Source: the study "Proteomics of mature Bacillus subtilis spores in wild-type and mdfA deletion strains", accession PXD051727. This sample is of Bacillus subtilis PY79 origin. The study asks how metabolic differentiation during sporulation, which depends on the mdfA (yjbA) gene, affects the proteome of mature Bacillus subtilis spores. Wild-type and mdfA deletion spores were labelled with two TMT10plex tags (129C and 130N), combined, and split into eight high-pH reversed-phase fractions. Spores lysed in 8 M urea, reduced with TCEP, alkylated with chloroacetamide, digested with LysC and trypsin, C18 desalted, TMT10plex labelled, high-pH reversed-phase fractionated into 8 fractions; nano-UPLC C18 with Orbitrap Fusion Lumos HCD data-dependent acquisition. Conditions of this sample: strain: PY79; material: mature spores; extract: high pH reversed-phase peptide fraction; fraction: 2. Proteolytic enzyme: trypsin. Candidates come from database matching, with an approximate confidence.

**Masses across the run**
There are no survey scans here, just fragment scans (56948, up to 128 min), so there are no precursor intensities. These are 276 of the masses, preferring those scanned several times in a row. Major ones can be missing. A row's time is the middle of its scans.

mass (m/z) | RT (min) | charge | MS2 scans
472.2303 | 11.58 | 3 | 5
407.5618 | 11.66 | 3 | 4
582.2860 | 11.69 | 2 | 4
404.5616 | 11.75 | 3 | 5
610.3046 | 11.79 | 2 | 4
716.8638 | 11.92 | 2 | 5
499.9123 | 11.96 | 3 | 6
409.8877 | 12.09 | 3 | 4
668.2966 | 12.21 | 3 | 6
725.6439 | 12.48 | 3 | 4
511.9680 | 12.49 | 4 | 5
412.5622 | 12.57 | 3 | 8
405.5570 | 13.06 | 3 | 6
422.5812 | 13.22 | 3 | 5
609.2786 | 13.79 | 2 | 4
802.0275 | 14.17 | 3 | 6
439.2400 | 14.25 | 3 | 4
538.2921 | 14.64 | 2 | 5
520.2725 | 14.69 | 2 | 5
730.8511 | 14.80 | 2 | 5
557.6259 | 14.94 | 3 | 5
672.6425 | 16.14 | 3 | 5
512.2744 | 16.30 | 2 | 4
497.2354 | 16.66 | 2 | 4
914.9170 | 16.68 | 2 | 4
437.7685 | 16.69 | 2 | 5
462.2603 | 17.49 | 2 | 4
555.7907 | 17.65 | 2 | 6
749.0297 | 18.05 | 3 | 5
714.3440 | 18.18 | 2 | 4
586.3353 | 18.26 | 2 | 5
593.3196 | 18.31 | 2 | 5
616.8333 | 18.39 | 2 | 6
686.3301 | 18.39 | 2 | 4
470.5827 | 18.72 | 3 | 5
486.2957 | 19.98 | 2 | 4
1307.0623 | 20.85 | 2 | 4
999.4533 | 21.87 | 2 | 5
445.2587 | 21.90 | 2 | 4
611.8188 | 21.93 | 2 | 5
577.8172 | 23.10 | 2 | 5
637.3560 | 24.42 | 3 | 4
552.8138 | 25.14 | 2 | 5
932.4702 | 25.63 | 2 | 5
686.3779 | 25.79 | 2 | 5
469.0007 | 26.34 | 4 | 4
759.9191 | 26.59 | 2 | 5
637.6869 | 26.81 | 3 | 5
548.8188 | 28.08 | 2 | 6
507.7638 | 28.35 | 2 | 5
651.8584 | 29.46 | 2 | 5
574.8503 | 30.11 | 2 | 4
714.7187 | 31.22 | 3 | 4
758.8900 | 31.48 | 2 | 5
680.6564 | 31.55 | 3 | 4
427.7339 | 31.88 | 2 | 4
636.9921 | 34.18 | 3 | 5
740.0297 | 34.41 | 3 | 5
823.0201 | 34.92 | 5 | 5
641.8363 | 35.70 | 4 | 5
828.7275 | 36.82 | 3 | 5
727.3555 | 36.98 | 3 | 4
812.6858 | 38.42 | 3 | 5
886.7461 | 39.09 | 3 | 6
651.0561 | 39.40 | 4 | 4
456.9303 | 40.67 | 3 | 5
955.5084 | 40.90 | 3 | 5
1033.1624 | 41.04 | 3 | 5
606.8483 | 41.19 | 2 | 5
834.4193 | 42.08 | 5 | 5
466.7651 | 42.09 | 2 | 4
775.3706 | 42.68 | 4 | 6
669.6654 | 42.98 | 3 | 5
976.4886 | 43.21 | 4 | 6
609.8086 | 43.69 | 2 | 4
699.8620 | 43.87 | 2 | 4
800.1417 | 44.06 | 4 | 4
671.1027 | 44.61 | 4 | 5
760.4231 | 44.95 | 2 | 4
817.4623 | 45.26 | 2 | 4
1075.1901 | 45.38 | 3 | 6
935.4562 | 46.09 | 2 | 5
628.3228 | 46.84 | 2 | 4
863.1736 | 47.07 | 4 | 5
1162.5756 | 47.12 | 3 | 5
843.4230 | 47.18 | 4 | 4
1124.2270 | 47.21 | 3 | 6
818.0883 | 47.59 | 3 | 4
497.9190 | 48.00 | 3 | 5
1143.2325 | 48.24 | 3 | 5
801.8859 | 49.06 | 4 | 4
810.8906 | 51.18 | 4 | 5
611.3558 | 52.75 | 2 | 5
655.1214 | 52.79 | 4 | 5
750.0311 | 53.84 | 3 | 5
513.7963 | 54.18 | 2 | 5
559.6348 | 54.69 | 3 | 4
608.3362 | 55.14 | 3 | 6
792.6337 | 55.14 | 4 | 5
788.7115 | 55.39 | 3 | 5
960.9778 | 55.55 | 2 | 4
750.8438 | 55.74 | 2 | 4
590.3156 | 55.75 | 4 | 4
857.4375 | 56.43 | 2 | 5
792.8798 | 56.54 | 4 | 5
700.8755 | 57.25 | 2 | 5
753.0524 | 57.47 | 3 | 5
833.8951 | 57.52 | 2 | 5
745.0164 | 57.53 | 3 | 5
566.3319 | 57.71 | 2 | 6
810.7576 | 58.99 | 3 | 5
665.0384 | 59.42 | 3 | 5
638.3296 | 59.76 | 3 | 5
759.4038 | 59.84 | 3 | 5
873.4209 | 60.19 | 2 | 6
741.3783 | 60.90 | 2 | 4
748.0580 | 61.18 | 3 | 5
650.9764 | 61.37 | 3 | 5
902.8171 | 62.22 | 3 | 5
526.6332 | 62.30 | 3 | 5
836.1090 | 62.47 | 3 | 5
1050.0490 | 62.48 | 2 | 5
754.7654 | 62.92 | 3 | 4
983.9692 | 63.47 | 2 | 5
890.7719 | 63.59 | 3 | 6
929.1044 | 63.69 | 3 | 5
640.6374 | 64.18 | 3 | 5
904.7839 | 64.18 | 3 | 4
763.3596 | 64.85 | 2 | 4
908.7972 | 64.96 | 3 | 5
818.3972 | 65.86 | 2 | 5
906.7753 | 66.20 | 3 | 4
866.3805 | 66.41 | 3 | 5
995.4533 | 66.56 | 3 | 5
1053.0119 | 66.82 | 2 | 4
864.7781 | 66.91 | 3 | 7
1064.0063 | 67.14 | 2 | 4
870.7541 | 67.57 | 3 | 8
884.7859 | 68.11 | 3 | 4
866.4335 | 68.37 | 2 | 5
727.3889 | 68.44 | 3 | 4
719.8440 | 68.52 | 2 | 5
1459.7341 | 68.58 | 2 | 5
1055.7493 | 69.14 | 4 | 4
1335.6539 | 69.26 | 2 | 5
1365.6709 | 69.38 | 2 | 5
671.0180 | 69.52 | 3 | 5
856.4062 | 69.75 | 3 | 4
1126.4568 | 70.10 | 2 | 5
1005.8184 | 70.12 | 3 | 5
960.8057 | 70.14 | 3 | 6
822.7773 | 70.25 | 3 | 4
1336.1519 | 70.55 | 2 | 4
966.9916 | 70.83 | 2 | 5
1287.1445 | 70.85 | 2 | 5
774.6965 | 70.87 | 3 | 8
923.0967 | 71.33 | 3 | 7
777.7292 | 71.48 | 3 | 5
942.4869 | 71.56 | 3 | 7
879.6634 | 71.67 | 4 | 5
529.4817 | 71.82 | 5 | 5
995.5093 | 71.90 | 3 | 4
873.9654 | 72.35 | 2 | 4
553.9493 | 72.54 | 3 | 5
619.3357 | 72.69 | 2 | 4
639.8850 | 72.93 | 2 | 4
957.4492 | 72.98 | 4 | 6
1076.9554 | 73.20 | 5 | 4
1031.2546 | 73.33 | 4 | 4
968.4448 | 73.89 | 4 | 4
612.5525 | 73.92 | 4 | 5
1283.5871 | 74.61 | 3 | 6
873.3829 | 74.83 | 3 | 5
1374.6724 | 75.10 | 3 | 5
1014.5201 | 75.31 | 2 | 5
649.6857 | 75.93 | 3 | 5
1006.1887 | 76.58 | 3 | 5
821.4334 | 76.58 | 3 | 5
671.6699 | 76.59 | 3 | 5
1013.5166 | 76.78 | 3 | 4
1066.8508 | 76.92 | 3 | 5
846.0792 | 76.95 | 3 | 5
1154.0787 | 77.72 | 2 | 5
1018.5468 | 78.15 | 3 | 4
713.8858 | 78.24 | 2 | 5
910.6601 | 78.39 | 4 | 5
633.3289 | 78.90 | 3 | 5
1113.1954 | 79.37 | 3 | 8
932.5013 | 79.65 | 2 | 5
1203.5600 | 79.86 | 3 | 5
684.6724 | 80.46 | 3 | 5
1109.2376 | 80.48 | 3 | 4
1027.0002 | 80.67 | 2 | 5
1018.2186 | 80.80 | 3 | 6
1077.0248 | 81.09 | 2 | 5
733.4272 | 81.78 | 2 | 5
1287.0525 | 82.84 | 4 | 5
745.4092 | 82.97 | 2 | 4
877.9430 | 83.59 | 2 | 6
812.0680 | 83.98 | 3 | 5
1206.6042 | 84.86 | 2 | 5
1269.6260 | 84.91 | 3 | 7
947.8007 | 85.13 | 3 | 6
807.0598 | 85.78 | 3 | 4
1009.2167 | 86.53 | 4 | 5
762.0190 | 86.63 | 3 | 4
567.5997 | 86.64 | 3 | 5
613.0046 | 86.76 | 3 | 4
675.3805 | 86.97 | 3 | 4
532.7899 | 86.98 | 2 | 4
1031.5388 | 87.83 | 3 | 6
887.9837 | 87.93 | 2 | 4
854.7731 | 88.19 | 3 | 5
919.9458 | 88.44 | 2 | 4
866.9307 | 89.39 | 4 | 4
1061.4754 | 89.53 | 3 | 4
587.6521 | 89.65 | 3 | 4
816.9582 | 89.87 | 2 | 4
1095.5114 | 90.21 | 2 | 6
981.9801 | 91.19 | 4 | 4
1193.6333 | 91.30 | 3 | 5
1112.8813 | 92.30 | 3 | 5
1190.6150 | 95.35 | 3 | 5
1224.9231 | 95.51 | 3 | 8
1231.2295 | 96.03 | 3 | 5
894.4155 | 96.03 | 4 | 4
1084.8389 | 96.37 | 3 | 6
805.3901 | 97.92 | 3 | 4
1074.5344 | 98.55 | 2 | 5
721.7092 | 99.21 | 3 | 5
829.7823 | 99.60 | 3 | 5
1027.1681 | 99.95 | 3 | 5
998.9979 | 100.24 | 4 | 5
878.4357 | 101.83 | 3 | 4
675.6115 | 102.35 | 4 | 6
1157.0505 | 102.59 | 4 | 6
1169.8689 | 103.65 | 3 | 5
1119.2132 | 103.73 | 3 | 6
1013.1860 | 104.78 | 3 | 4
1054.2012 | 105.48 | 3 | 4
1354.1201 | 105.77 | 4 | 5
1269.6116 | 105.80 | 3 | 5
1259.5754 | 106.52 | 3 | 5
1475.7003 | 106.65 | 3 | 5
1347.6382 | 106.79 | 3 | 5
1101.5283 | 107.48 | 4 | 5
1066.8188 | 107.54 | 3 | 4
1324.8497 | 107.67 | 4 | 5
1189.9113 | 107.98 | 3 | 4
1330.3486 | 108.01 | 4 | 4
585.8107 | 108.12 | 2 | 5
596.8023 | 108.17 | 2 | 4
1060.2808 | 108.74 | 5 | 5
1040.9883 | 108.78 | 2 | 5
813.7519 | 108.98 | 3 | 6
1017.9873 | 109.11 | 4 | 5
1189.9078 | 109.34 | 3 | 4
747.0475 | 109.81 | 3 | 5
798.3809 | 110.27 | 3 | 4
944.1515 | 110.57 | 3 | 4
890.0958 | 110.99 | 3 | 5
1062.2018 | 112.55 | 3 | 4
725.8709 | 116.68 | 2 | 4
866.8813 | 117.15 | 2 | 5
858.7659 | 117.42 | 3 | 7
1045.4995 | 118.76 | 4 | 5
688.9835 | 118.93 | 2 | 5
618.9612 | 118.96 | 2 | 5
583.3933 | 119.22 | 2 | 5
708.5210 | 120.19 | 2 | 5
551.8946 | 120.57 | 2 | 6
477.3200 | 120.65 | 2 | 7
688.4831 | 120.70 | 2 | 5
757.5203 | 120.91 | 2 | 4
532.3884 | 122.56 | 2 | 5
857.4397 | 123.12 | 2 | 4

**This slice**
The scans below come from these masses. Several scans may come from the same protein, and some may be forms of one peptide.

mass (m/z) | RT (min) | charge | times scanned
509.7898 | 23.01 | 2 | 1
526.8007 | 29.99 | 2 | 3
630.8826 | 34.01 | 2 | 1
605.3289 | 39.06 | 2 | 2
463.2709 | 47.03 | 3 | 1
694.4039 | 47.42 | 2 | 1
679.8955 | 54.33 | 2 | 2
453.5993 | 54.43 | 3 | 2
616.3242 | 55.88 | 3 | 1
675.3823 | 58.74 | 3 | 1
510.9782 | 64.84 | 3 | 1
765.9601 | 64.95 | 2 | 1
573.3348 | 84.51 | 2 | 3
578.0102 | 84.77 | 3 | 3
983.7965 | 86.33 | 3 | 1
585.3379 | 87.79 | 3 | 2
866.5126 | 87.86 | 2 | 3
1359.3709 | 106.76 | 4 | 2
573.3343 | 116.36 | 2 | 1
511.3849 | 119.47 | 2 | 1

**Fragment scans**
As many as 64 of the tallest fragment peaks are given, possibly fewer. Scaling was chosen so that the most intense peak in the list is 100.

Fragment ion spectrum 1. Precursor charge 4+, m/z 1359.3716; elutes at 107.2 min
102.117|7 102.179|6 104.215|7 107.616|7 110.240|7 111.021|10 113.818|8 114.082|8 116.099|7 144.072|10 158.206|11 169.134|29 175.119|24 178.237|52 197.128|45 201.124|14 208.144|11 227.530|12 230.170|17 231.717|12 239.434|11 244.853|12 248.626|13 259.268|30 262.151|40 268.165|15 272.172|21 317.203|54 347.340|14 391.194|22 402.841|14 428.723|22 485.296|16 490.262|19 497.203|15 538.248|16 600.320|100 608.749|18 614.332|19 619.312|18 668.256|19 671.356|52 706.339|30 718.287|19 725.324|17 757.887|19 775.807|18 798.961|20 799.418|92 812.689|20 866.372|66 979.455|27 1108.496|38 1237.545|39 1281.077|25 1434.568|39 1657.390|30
Best candidate: no reliable match

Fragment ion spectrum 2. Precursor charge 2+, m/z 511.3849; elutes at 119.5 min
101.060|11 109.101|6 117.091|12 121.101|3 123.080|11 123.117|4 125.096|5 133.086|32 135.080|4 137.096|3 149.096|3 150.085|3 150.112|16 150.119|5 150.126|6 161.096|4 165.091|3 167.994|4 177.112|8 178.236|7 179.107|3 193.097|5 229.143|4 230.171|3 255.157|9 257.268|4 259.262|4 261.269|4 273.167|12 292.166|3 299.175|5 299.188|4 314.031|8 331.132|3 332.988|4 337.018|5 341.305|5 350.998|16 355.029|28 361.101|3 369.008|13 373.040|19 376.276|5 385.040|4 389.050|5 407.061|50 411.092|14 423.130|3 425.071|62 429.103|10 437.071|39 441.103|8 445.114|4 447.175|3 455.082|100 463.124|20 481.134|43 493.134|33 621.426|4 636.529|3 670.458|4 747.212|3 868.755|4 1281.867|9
Best candidate: no confident match

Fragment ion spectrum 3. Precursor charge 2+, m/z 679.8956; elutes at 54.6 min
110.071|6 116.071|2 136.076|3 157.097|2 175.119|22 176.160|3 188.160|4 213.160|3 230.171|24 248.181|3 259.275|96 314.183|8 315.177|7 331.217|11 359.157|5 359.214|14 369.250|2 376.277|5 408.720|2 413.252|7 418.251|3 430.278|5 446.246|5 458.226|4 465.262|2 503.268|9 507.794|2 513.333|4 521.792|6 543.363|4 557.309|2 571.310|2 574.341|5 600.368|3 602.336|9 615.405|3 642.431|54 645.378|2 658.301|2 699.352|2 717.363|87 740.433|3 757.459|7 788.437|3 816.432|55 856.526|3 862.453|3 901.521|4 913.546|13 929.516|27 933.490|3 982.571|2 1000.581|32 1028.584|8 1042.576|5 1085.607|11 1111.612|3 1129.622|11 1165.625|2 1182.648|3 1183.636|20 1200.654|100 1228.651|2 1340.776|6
Best candidate: [TMT6plex]-ESGVDVIVGVR [99%]
Protein: Ketol-acid reductoisomerase (NADP(+)) (ilvC, P37253)
Identified fragments: {"int(GV)": 157.097, "y1": 175.119, "int(VI)": 213.160, "cleaved tag": 230.171, "y3-NH3": 314.183, "a1": 331.217, "int(SGVD)": 359.157, "b1": 359.214, "int(VIVG)": 369.250, "y4-NH3": 413.252, "a2": 418.251, "y4": 430.278, "b2": 446.246, "b3": 503.268, "y5": 543.363, "a4": 574.341, "b4": 602.336, "y6": 642.431, "b5-H2O": 699.352, "b5": 717.363, "y7-NH3": 740.433, "y7": 757.459, "a6": 788.437, "b6": 816.432, "y8": 856.526, "a7": 901.521, "y9": 913.546, "b7": 929.516, "y10-H2O": 982.571, "y10": 1000.581, "b8": 1028.584, "b9": 1085.607}

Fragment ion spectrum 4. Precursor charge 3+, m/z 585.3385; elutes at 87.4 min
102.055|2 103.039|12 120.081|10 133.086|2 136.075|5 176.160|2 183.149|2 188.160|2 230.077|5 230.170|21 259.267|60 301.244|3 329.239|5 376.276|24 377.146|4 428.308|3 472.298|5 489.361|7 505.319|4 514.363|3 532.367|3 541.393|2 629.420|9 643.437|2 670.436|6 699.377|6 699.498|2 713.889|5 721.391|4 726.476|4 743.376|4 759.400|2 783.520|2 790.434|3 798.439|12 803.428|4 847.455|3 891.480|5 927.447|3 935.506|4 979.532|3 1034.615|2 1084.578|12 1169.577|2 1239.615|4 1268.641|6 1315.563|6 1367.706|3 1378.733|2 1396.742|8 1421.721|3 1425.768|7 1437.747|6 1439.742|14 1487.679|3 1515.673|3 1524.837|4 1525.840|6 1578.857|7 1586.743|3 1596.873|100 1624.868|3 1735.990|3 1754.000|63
Best candidate: [TMT6plex]-VVIELVESEEK[TMT6plex] with a sodium ion in place of a proton (+21.982 Da) (unlocalised) [40%]
Protein: Co-chaperonin GroES (groES, P28599), if the peptide is right
Identified fragments: {"immonium E": 102.055, "cleaved tag": 230.170, "a1": 301.244, "b1": 329.239, "y1": 376.276, "b2": 428.308, "y2": 505.319, "b3": 541.393, "b4": 670.436, "y4": 743.376, "b5": 783.520, "y7": 1084.578, "b10": 1378.733, "y10": 1425.768, "parent": 1754.000}

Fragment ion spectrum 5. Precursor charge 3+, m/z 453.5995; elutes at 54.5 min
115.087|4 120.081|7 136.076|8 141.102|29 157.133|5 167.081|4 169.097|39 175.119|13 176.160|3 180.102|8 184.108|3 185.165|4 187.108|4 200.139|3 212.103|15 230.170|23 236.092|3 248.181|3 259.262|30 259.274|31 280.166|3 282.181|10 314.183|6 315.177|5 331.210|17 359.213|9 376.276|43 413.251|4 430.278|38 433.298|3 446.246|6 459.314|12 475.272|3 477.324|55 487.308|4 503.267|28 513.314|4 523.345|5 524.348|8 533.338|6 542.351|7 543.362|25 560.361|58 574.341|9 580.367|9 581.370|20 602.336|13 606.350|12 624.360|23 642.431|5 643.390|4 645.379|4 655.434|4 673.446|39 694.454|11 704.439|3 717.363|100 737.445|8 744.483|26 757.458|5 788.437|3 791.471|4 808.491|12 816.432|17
The same neutral mass as scan 3, at another charge and at about the same time. Shared peaks include scan 3's b4, b5, b6, y1, y4, y5, y6 and y7.
Best candidate: [TMT6plex]-ESGVDVIVGVR [99%]
Protein: Ketol-acid reductoisomerase (NADP(+)) (ilvC, P37253)
Identified fragments: {"y1": 175.119, "cleaved tag": 230.170, "y3-NH3": 314.183, "y3": 331.210, "b1": 359.213, "y4-NH3": 413.251, "y4": 430.278, "b2": 446.246, "a3": 475.272, "b3": 503.267, "y5": 543.362, "a4": 574.341, "b4": 602.336, "y6": 642.431, "b5": 717.363, "y7": 757.458, "a6": 788.437, "b6": 816.432}

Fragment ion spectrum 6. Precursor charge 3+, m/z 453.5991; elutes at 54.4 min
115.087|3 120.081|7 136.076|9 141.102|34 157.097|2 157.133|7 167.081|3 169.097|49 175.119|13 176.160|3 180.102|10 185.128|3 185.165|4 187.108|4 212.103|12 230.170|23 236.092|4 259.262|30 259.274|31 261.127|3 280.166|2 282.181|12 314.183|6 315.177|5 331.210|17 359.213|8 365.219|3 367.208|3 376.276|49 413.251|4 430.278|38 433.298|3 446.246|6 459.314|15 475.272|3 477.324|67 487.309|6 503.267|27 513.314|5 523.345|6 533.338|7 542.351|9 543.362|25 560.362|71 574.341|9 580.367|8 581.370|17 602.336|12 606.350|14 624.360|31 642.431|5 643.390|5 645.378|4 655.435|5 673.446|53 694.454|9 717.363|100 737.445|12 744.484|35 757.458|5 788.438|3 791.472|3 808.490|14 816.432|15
The same neutral mass as scan 3, in a different charge state and at about the same time. Shared peaks include that scan's b4, b5, b6, y1, y4, y5, y6 and y7.
Best candidate: [TMT6plex]-ESGVDVIVGVR [99%]
Protein: Ketol-acid reductoisomerase (NADP(+)) (ilvC, P37253)
Identified fragments: {"y1": 175.119, "cleaved tag": 230.170, "y3-NH3": 314.183, "y3": 331.210, "b1": 359.213, "y4-NH3": 413.251, "y4": 430.278, "b2": 446.246, "a3": 475.272, "b3": 503.267, "y5": 543.362, "a4": 574.341, "b4": 602.336, "y6": 642.431, "b5": 717.363, "y7": 757.458, "a6": 788.438, "b6": 816.432}

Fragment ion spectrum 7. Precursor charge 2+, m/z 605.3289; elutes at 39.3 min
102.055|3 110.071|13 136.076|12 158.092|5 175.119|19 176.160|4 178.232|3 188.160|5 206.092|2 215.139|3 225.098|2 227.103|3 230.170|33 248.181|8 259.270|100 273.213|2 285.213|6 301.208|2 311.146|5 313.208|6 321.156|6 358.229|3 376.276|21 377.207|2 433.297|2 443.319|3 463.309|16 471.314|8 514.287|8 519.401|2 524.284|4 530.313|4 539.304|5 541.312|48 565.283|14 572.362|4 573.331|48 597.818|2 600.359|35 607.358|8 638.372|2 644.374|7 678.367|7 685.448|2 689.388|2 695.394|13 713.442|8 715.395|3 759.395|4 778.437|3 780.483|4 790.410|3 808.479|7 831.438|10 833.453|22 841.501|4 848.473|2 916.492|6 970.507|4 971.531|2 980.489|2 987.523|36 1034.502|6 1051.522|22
Best candidate: [TMT6plex]-M[Oxidation]PEVGIYR [90%]
Protein: Protease HtpX homolog (htpX, O31657)
Identified fragments: {"immonium E": 102.055, "immonium Y": 136.076, "y1-NH3": 158.092, "y1": 175.119, "cleaved tag": 230.170, "y2-NH3": 321.156, "b1": 377.207, "b3-CH4SO": 539.304, "parent-CH4SO++": 573.331, "y5": 607.358, "b4-CH4SO": 638.372, "b5-CH4SO": 695.394, "b5": 759.395, "b6-CH4SO": 808.479, "y7": 833.453}
Probably co-isolated: [TMT6plex]-GYDIVAGER/2 at m/z 604.83, with b3 565.283, y6 644.374, b4 678.367, b6 848.473

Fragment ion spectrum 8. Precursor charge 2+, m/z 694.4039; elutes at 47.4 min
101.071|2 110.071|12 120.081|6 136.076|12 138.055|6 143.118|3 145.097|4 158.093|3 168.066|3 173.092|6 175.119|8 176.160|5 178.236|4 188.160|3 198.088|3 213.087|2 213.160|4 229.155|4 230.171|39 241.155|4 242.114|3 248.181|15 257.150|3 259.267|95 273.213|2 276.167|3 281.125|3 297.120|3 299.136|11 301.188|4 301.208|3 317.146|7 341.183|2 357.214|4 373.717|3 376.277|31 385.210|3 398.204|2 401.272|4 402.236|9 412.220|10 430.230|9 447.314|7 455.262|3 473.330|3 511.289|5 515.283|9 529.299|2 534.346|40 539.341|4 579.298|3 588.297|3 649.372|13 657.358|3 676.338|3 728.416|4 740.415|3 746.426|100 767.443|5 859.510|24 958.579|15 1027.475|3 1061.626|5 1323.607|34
Best candidate: TASGIVLPDSAK[TMT6plex] [99%]
Protein: Co-chaperonin GroES (groES, P28599)
Identified fragments: {"a2": 145.097, "b2": 173.092, "int(PD)": 213.087, "int(IV)": 213.160, "cleaved tag": 230.171, "b3-H2O": 242.114, "b4-H2O": 299.136, "b4": 317.146, "int(SGIV)": 357.214, "y1": 376.277, "a5": 402.236, "b5-H2O": 412.220, "b5": 430.230, "y2": 447.314, "b6-H2O": 511.289, "b6": 529.299, "y3": 534.346, "y4": 649.372, "y5-H2O": 728.416, "y5": 746.426, "y6": 859.510, "y7": 958.579}

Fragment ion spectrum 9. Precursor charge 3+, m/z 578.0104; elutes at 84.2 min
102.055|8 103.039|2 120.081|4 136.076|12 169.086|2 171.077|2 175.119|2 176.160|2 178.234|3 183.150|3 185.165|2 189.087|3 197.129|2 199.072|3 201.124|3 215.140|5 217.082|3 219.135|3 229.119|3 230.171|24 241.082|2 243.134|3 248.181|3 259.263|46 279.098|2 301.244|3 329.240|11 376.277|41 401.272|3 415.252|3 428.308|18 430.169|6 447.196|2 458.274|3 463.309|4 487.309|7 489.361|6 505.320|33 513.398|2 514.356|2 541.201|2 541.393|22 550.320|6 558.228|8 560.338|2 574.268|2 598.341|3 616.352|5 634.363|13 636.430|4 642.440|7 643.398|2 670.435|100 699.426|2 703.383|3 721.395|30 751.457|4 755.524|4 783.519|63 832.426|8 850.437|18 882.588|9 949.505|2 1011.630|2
Best candidate: [TMT6plex]-VVIELVESEEK[TMT6plex] [99%]
Protein: Co-chaperonin GroES (groES, P28599)
Identified fragments: {"immonium E": 102.055, "int(ES-CO)": 189.087, "int(ES-H2O)": 199.072, "int(VE-CO)": 201.124, "int(IE-CO)": 215.140, "int(ES)": 217.082, "int(VE)": 229.119, "cleaved tag": 230.171, "int(IE)": 243.134, "a1": 301.244, "b1": 329.240, "y1": 376.277, "b2": 428.308, "y2-H2O": 487.309, "y2": 505.320, "a3": 513.398, "b3": 541.393, "y3-H2O": 616.352, "y3": 634.363, "a4": 642.440, "b4": 670.435, "y4-H2O": 703.383, "y4": 721.395, "a5": 755.524, "b5": 783.519, "y5-H2O": 832.426, "y5": 850.437, "b6": 882.588, "y6": 949.505, "b7": 1011.630}

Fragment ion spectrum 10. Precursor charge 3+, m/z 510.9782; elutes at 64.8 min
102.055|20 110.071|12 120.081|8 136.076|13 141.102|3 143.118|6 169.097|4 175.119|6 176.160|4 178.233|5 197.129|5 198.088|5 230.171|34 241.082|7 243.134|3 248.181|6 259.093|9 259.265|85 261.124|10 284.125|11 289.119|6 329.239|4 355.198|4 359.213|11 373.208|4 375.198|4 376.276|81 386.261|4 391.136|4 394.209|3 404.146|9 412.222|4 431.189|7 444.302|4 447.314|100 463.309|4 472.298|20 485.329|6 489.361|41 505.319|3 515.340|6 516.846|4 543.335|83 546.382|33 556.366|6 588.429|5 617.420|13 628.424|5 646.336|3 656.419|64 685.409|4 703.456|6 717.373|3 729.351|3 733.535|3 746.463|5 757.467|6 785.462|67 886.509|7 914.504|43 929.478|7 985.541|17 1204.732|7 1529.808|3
Best candidate: [TMT6plex]-ELAIEEAVAK[TMT6plex] [99%]
Protein: Uncharacterized protein YpbS (ypbS, P54160)
Identified fragments: {"immonium E": 102.055, "cleaved tag": 230.171, "int(EE-H2O)": 241.082, "int(IE)": 243.134, "int(EE)": 259.093, "b1": 359.213, "y1": 376.276, "a2": 444.302, "y2": 447.314, "b2": 472.298, "a3": 515.340, "b3": 543.335, "y3": 546.382, "y4": 617.420, "a4": 628.424, "b4": 656.419, "y5": 746.463, "a5": 757.467, "b5": 785.462, "a6": 886.509, "b6": 914.504, "b7": 985.541}

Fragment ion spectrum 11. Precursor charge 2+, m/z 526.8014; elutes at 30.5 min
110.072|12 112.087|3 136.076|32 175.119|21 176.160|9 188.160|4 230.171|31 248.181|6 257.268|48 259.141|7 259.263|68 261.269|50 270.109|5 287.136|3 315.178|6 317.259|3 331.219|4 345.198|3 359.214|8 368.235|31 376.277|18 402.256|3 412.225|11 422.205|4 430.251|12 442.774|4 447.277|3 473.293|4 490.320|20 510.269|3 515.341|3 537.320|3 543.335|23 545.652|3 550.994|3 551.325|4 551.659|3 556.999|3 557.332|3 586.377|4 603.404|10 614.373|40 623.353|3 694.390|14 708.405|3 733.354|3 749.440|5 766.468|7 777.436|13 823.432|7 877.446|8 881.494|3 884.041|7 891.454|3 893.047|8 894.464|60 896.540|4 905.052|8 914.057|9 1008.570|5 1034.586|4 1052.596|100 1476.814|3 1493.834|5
Best candidate: [TMT6plex]-EALAYTR [99%]
Protein: Polyisoprenyl-teichoic acid--peptidoglycan teichoic acid transferase TagU (lytR, A0A0G2YWL8)
Identified fragments: {"immonium R-NH3": 112.087, "immonium Y": 136.076, "y1": 175.119, "cleaved tag": 230.171, "y2-NH3": 259.141, "a1": 331.219, "b1": 359.214, "a2": 402.256, "y3-NH3": 422.205, "b2": 430.251, "y4": 510.269, "a3": 515.341, "b3": 543.335, "a4": 586.377, "b4": 614.373, "y5": 623.353, "y6": 694.390, "a5": 749.440, "b5": 777.436, "parent": 1052.596}

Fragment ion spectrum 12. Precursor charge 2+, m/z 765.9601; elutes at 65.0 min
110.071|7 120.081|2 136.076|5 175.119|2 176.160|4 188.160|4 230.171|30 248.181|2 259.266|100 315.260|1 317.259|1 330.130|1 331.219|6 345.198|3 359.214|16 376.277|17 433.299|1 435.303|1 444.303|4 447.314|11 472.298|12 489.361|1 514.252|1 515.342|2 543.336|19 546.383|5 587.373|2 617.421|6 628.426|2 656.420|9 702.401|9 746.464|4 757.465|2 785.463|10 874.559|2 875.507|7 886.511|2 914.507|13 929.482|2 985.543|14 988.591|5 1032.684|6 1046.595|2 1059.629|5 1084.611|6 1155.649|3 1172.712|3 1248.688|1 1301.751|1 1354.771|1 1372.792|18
The same neutral mass as scan 10, in a different charge state and at about the same time. Recurring here: scan 10's b5, b6, b7, y1, y2, y3, y4 and y5.
Best candidate: [TMT6plex]-ELAIEEAVAK[TMT6plex] [99%]
Protein: Uncharacterized protein YpbS (ypbS, P54160)
Identified fragments: {"cleaved tag": 230.171, "int(EEA)": 330.130, "a1": 331.219, "b1": 359.214, "y1": 376.277, "a2": 444.303, "y2": 447.314, "b2": 472.298, "a3": 515.342, "b3": 543.336, "y3": 546.383, "y4": 617.421, "a4": 628.426, "b4": 656.420, "y5": 746.464, "a5": 757.465, "b5": 785.463, "y6": 875.507, "a6": 886.511, "b6": 914.507, "b7": 985.543, "y7": 988.591, "y8": 1059.629, "b8": 1084.611, "b9": 1155.649, "y9": 1172.712}

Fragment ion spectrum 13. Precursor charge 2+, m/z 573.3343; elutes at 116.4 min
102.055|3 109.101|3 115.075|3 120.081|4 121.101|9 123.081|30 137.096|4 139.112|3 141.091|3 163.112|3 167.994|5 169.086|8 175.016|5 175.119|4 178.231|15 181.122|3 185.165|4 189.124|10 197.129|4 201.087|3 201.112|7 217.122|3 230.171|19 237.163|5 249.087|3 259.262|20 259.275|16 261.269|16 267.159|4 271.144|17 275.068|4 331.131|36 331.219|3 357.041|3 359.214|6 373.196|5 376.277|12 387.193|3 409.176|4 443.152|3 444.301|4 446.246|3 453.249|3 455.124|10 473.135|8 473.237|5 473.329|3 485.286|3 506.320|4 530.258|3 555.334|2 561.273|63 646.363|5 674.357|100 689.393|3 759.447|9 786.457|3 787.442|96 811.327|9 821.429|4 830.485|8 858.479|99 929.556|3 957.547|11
Best candidate: [TMT6plex]-ESDILAVIG [99%]
Protein: Co-chaperonin GroES (groES, P28599)
Identified fragments: {"immonium E": 102.055, "y2": 189.124, "cleaved tag": 230.171, "a1": 331.219, "b1": 359.214, "b2": 446.246, "b3": 561.273, "a4": 646.363, "b4": 674.357, "a5": 759.447, "b5": 787.442, "a6": 830.485, "b6": 858.479, "a7": 929.556, "b7": 957.547}

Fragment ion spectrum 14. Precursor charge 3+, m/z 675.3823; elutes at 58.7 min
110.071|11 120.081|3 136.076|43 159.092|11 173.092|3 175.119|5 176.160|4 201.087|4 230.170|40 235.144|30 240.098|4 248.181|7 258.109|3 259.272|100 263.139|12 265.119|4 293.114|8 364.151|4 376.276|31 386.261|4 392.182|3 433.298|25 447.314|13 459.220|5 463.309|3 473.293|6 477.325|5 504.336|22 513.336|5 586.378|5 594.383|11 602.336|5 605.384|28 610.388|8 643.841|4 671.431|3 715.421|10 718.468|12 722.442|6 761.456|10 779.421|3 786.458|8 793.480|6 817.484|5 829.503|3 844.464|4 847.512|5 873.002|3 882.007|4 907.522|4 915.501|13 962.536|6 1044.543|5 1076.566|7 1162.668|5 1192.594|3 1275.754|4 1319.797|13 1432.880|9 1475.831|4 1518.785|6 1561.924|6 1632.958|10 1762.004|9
Best candidate: VYEAEIK[TMT6plex]DELTAGK[TMT6plex] [99%]
Protein: Ketol-acid reductoisomerase (NADP(+)) (ilvC, P37253)
Identified fragments: {"immonium Y": 136.076, "int(TA)": 173.092, "int(EA)": 201.087, "cleaved tag": 230.170, "a2": 235.144, "b2": 263.139, "int(YE-CO)": 265.119, "int(YE)": 293.114, "int(YEA)": 364.151, "y1": 376.276, "b3": 392.182, "y2": 433.298, "int(K[TMT6plex]D)": 473.293, "y3": 504.336, "int(IK[TMT6plex]D)": 586.378, "int(K[TMT6plex]DE)": 602.336, "y4": 605.384, "int(AEIK[TMT6plex])": 671.431, "int(EIK[TMT6plex]D)": 715.421, "y5": 718.468, "y6-H2O": 829.503, "y6": 847.512, "y7": 962.536, "y8": 1319.797, "y9": 1432.880, "y10": 1561.924, "y11": 1632.958, "y12": 1762.004}

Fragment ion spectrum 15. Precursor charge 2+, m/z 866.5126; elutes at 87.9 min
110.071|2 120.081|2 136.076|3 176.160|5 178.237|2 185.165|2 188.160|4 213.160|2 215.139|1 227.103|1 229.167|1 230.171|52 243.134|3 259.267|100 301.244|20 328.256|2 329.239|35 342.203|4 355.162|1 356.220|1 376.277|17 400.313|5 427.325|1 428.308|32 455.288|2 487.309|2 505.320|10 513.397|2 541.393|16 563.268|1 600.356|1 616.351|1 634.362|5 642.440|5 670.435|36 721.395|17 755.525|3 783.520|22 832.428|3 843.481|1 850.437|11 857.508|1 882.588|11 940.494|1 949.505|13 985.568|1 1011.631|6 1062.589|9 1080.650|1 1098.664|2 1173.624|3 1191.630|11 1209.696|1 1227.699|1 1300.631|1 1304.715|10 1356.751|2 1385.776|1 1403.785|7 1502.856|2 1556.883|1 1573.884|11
Same neutral mass as scan 9, in a different charge state, but 4 min later. Shared peaks include that scan's b6, b7, y1, y2, y3, y4, y5 and y6.
Best candidate: [TMT6plex]-VVIELVESEEK[TMT6plex] [99%]
Protein: Co-chaperonin GroES (groES, P28599)
Identified fragments: {"int(VI-CO)": 185.165, "int(VI)": 213.160, "int(IE-CO)": 215.139, "cleaved tag": 230.171, "int(IE)": 243.134, "a1": 301.244, "b1": 329.239, "int(VIE)": 342.203, "int(IEL)": 356.220, "y1": 376.277, "a2": 400.313, "b2": 428.308, "int(VIEL)": 455.288, "y2-H2O": 487.309, "y2": 505.320, "a3": 513.397, "b3": 541.393, "y3-H2O": 616.351, "y3": 634.362, "a4": 642.440, "b4": 670.435, "y4": 721.395, "a5": 755.525, "b5": 783.520, "y5-H2O": 832.428, "y5": 850.437, "parent-H2O++": 857.508, "b6": 882.588, "y6": 949.505, "b7": 1011.631, "y7": 1062.589, "b8-H2O": 1080.650, "b8": 1098.664, "y8-H2O": 1173.624, "y8": 1191.630, "b9-H2O": 1209.696, "b9": 1227.699, "y9": 1304.715, "b10": 1356.751, "y10-H2O": 1385.776, "y10": 1403.785}

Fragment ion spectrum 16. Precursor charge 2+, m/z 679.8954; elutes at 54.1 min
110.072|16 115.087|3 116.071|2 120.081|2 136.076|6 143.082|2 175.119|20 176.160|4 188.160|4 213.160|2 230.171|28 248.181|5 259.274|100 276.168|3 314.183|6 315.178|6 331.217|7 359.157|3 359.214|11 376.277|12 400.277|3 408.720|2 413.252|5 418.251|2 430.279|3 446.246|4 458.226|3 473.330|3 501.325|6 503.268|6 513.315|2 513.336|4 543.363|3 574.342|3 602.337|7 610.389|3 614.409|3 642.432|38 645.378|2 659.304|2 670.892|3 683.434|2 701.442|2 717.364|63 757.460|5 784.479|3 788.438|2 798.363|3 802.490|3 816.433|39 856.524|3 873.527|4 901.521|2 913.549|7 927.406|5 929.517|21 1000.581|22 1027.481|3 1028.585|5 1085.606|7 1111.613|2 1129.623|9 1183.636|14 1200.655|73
Same precursor as scan 3. The peaks in common include that scan's y1, y4, y5, y6, y7, y8, y9 and y10.
Best candidate: [TMT6plex]-ESGVDVIVGVR [99%]
Protein: Ketol-acid reductoisomerase (NADP(+)) (ilvC, P37253)
Identified fragments: {"y1": 175.119, "int(VI)": 213.160, "cleaved tag": 230.171, "y3-NH3": 314.183, "a1": 331.217, "int(SGVD)": 359.157, "b1": 359.214, "y4-NH3": 413.252, "a2": 418.251, "y4": 430.279, "b2": 446.246, "b3": 503.268, "y5": 543.363, "a4": 574.342, "b4": 602.337, "y6": 642.432, "parent-H2O++": 670.892, "b5": 717.364, "y7": 757.460, "a6": 788.438, "b6": 816.433, "y8": 856.524, "a7": 901.521, "y9": 913.549, "b7": 929.517, "y10": 1000.581, "b8": 1028.585, "b9": 1085.606}
Probably co-isolated: [TMT6plex]-GITISTAHVEYETETR/3 at m/z 679.36, with y2 276.168, b2 400.277, b3 501.325, b4 614.409, b5 701.442, y6 798.363, b6 802.490, b7 873.527, y7 927.406

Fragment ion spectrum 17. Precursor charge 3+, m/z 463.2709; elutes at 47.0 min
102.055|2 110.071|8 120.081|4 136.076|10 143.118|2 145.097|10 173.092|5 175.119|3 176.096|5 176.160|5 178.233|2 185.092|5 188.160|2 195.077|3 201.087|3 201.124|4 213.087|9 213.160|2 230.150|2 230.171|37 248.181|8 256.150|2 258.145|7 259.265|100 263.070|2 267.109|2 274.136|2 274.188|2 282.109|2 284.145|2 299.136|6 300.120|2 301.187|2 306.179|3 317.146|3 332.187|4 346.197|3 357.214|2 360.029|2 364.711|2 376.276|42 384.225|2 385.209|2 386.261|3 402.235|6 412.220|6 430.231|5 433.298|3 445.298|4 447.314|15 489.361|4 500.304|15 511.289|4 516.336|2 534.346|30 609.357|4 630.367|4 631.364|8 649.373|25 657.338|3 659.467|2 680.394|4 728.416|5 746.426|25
Same neutral mass as scan 8, at another charge and at about the same time. Shared peaks include that scan's b2, b4, b5, y1, y2, y3, y4 and y5.
Best candidate: TASGIVLPDSAK[TMT6plex] [99%]
Protein: Co-chaperonin GroES (groES, P28599)
Identified fragments: {"a2": 145.097, "b2": 173.092, "cleaved tag": 230.171, "int(SGI)": 258.145, "int(PDS-H2O)": 282.109, "b4-H2O": 299.136, "int(PDS)": 300.120, "b4": 317.146, "int(SGIV)": 357.214, "y5-H2O++": 364.711, "y1": 376.276, "a5": 402.235, "b5-H2O": 412.220, "b5": 430.231, "y2": 447.314, "b6-H2O": 511.289, "y3-H2O": 516.336, "y3": 534.346, "y4-H2O": 631.364, "y4": 649.373, "y5-H2O": 728.416, "y5": 746.426}

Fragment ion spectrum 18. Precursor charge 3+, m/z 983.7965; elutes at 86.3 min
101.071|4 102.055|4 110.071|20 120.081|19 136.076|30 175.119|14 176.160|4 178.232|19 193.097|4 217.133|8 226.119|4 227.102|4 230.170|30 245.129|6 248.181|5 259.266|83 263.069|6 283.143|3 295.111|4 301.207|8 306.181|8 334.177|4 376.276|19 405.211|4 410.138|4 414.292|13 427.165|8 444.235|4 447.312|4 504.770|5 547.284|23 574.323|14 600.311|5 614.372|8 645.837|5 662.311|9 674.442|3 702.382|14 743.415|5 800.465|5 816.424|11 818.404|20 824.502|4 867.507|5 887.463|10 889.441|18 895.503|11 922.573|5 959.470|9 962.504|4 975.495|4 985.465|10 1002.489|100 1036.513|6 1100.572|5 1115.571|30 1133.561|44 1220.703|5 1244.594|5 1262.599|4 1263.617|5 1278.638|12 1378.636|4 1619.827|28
Best candidate: [TMT6plex]-ALC[Carbamidomethyl]QNADIYFM[Oxidation]DEPFAGVDAATER [99%]
Protein: Manganese transport system ATP-binding protein MntB (mntB, O34338)
Identified fragments: {"immonium Q": 101.071, "immonium E": 102.055, "immonium F": 120.081, "immonium Y": 136.076, "y1": 175.119, "int(PF-CO)": 217.133, "int(EP)": 227.102, "cleaved tag": 230.170, "int(PF)": 245.129, "int(M[Oxidation]D)": 263.069, "int(FM[Oxidation])": 295.111, "b1": 301.207, "y3": 405.211, "int(FM[Oxidation]D)": 410.138, "b2": 414.292, "y5": 547.284, "b3": 574.323, "y6": 662.311, "b4": 702.382, "b5": 816.424, "y8": 818.404, "b6": 887.463, "y9": 889.441, "b7-NH3": 985.465, "b7": 1002.489, "y10": 1036.513, "b8": 1115.571, "y11": 1133.561, "y12-H2O": 1244.594, "y12": 1262.599, "b9": 1278.638}

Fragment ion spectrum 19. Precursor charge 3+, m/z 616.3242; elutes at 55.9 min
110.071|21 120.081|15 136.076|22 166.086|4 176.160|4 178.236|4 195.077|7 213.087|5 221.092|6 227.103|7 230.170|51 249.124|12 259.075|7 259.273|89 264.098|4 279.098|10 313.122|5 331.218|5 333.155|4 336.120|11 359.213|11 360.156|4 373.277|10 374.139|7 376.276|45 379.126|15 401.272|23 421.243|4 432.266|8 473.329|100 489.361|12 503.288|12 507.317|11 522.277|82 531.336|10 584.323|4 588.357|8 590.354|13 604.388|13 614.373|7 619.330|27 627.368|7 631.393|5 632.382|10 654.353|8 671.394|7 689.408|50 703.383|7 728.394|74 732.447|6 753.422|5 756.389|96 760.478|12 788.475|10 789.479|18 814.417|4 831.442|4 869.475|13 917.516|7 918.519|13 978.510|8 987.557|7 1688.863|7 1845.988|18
Best candidate: [TMT6plex]-EYPHLFQDDPK[TMT6plex] [90%]
Protein: Lactate utilization protein A (lutA, O07020)
Identified fragments: {"immonium H": 110.071, "immonium F": 120.081, "immonium Y": 136.076, "int(DP)": 213.087, "cleaved tag": 230.170, "a1": 331.218, "b1": 359.213, "y1": 376.276, "y2": 473.329, "b2": 522.277, "y3": 588.357, "b3": 619.330, "y9-H2O++": 654.353, "y4": 703.383, "a4": 728.394, "b4": 756.389, "y5-NH3": 814.417, "y5": 831.442, "b5": 869.475, "y6": 978.510}

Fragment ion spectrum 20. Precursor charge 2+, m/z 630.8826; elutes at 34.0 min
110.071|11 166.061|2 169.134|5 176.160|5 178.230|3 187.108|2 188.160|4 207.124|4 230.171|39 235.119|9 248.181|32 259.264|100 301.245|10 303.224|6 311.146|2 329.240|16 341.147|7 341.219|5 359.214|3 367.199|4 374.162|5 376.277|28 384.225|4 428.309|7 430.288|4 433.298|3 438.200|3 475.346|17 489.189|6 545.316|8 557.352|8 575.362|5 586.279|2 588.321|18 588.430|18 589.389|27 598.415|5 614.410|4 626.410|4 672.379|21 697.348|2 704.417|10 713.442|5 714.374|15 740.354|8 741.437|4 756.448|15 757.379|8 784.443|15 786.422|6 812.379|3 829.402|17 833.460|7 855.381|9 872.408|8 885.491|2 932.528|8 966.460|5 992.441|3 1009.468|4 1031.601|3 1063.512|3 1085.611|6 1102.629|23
Best candidate: [TMT6plex]-VVEDNVK[TMT6plex] [99%]
Protein: Polyisoprenyl-teichoic acid--peptidoglycan teichoic acid transferase TagU (lytR, A0A0G2YWL8)
Identified fragments: {"cleaved tag": 230.171, "a1": 301.245, "b1": 329.240, "y1": 376.277, "b2": 428.309, "y2": 475.346, "b3": 557.352, "y3": 589.389, "b4": 672.379, "y4": 704.417, "b5": 786.422, "y5": 833.460, "b6": 885.491, "y6": 932.528}

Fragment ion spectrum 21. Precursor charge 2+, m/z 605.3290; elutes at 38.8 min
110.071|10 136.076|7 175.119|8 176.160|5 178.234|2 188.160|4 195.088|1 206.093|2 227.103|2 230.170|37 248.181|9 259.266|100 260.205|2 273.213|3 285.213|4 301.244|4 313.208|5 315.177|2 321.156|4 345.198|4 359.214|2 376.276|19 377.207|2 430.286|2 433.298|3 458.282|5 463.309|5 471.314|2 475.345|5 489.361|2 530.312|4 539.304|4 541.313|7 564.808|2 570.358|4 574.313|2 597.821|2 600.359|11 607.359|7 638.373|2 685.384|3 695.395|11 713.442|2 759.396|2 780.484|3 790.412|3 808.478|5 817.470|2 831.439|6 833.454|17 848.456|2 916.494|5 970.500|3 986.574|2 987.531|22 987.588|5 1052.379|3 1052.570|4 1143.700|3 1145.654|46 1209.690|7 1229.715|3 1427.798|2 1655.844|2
The same precursor as scan 7 and at about the same time. Recurring here: scan 7's b1, b5, y1, y5 and y7.
Best candidate: [TMT6plex]-M[Oxidation]PEVGIYR [90%]
Protein: Protease HtpX homolog (htpX, O31657)
Identified fragments: {"immonium Y": 136.076, "y1": 175.119, "cleaved tag": 230.170, "y2-NH3": 321.156, "b1": 377.207, "b3-CH4SO": 539.304, "y5": 607.359, "b4-CH4SO": 638.373, "b5-CH4SO": 695.395, "b5": 759.396, "b6-CH4SO": 808.478, "y7": 833.454}

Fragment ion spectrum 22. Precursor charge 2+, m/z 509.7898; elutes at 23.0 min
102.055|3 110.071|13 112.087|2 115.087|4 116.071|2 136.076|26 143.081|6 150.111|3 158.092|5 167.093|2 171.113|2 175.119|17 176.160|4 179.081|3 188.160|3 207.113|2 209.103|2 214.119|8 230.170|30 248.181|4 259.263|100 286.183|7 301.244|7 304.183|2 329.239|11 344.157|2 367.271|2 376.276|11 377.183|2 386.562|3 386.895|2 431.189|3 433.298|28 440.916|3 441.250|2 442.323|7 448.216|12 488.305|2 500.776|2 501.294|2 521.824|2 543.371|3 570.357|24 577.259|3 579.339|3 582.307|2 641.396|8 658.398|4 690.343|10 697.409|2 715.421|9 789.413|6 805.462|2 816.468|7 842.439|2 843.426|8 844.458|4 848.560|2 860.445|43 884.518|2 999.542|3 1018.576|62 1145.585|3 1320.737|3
Best candidate: [TMT6plex]-VLESGER [99%]
Protein: Co-chaperonin GroES (groES, P28599)
Identified fragments: {"immonium E": 102.055, "immonium R-NH3": 112.087, "y1-NH3": 158.092, "y1": 175.119, "cleaved tag": 230.170, "a1": 301.244, "b1": 329.239, "y3-NH3": 344.157, "y4-NH3": 431.189, "b2": 442.323, "y4": 448.216, "a3": 543.371, "y5": 577.259, "b4": 658.398, "y6": 690.343, "b5-H2O": 697.409, "b5": 715.421, "a6": 816.468, "b6": 844.458, "parent": 1018.576}

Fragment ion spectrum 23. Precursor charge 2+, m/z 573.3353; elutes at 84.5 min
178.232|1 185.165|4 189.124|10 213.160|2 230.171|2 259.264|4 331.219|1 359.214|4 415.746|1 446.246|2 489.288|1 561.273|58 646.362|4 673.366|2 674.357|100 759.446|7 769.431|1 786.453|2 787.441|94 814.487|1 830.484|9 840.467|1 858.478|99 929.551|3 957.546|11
Same precursor as scan 13, but 32 min earlier. Recurring here: that scan's b1, b2, b3, b4, b5, b6, b7 and y2.
Best candidate: [TMT6plex]-ESDILAVIG [99%]
Protein: Co-chaperonin GroES (groES, P28599)
Identified fragments: {"int(VI-CO)": 185.165, "y2": 189.124, "int(VI)": 213.160, "cleaved tag": 230.171, "a1": 331.219, "b1": 359.214, "b2": 446.246, "b3": 561.273, "a4": 646.362, "b4": 674.357, "a5": 759.446, "b5-H2O": 769.431, "b5": 787.441, "a6": 830.484, "b6-H2O": 840.467, "b6": 858.478, "a7": 929.551, "b7": 957.546}

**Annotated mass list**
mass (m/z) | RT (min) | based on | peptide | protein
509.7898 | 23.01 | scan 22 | [TMT6plex]-VLESGER | groES
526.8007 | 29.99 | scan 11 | [TMT6plex]-EALAYTR | lytR
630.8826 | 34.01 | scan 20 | [TMT6plex]-VVEDNVK[TMT6plex] | lytR
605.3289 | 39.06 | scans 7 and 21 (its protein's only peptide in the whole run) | [TMT6plex]-M[Oxidation]PEVGIYR | htpX (rests on one peptide)
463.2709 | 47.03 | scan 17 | TASGIVLPDSAK[TMT6plex] | groES
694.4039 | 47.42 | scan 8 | TASGIVLPDSAK[TMT6plex] | groES
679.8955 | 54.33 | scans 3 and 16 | [TMT6plex]-ESGVDVIVGVR | ilvC
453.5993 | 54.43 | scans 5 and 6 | [TMT6plex]-ESGVDVIVGVR | ilvC
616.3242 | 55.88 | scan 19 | [TMT6plex]-EYPHLFQDDPK[TMT6plex] | lutA
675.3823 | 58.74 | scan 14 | VYEAEIK[TMT6plex]DELTAGK[TMT6plex] | ilvC
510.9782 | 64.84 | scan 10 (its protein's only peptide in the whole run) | [TMT6plex]-ELAIEEAVAK[TMT6plex] | ypbS (rests on one peptide)
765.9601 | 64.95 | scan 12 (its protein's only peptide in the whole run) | [TMT6plex]-ELAIEEAVAK[TMT6plex] | ypbS (rests on one peptide)
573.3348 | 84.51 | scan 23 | [TMT6plex]-ESDILAVIG | groES
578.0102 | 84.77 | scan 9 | [TMT6plex]-VVIELVESEEK[TMT6plex] | groES
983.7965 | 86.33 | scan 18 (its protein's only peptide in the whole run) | [TMT6plex]-ALC[Carbamidomethyl]QNADIYFM[Oxidation]DEPFAGVDAATER | mntB (rests on one peptide)
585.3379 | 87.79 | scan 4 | [TMT6plex]-VVIELVESEEK[TMT6plex], carrying a sodium ion in place of a proton (+21.982 Da) at an undetermined site (only a guess) | groES, if the peptide is right
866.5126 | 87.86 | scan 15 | [TMT6plex]-VVIELVESEEK[TMT6plex] | groES
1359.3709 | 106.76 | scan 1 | unassigned | -
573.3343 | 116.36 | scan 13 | [TMT6plex]-ESDILAVIG | groES
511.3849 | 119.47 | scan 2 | unassigned | -

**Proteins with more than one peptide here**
- Scans 3, 5, 6, 14 and 16: 2 peptides of Ketol-acid reductoisomerase (NADP(+)) (ilvC, P37253). These scans cover residues 38-48 and 88-101 of its 342 residues.
- Scans 8, 9, 13, 15, 17, 22 and 23: 4 peptides of Co-chaperonin GroES (groES, P28599). These scans cover residues 9-31, 47-53 and 86-94 of its 94 residues. Scan 4 may belong here too.
- Scans 11 and 20: 2 peptides of Polyisoprenyl-teichoic acid--peptidoglycan teichoic acid transferase TagU (lytR, A0A0G2YWL8). These scans cover residues 192-198 and 240-246 of its 306 residues.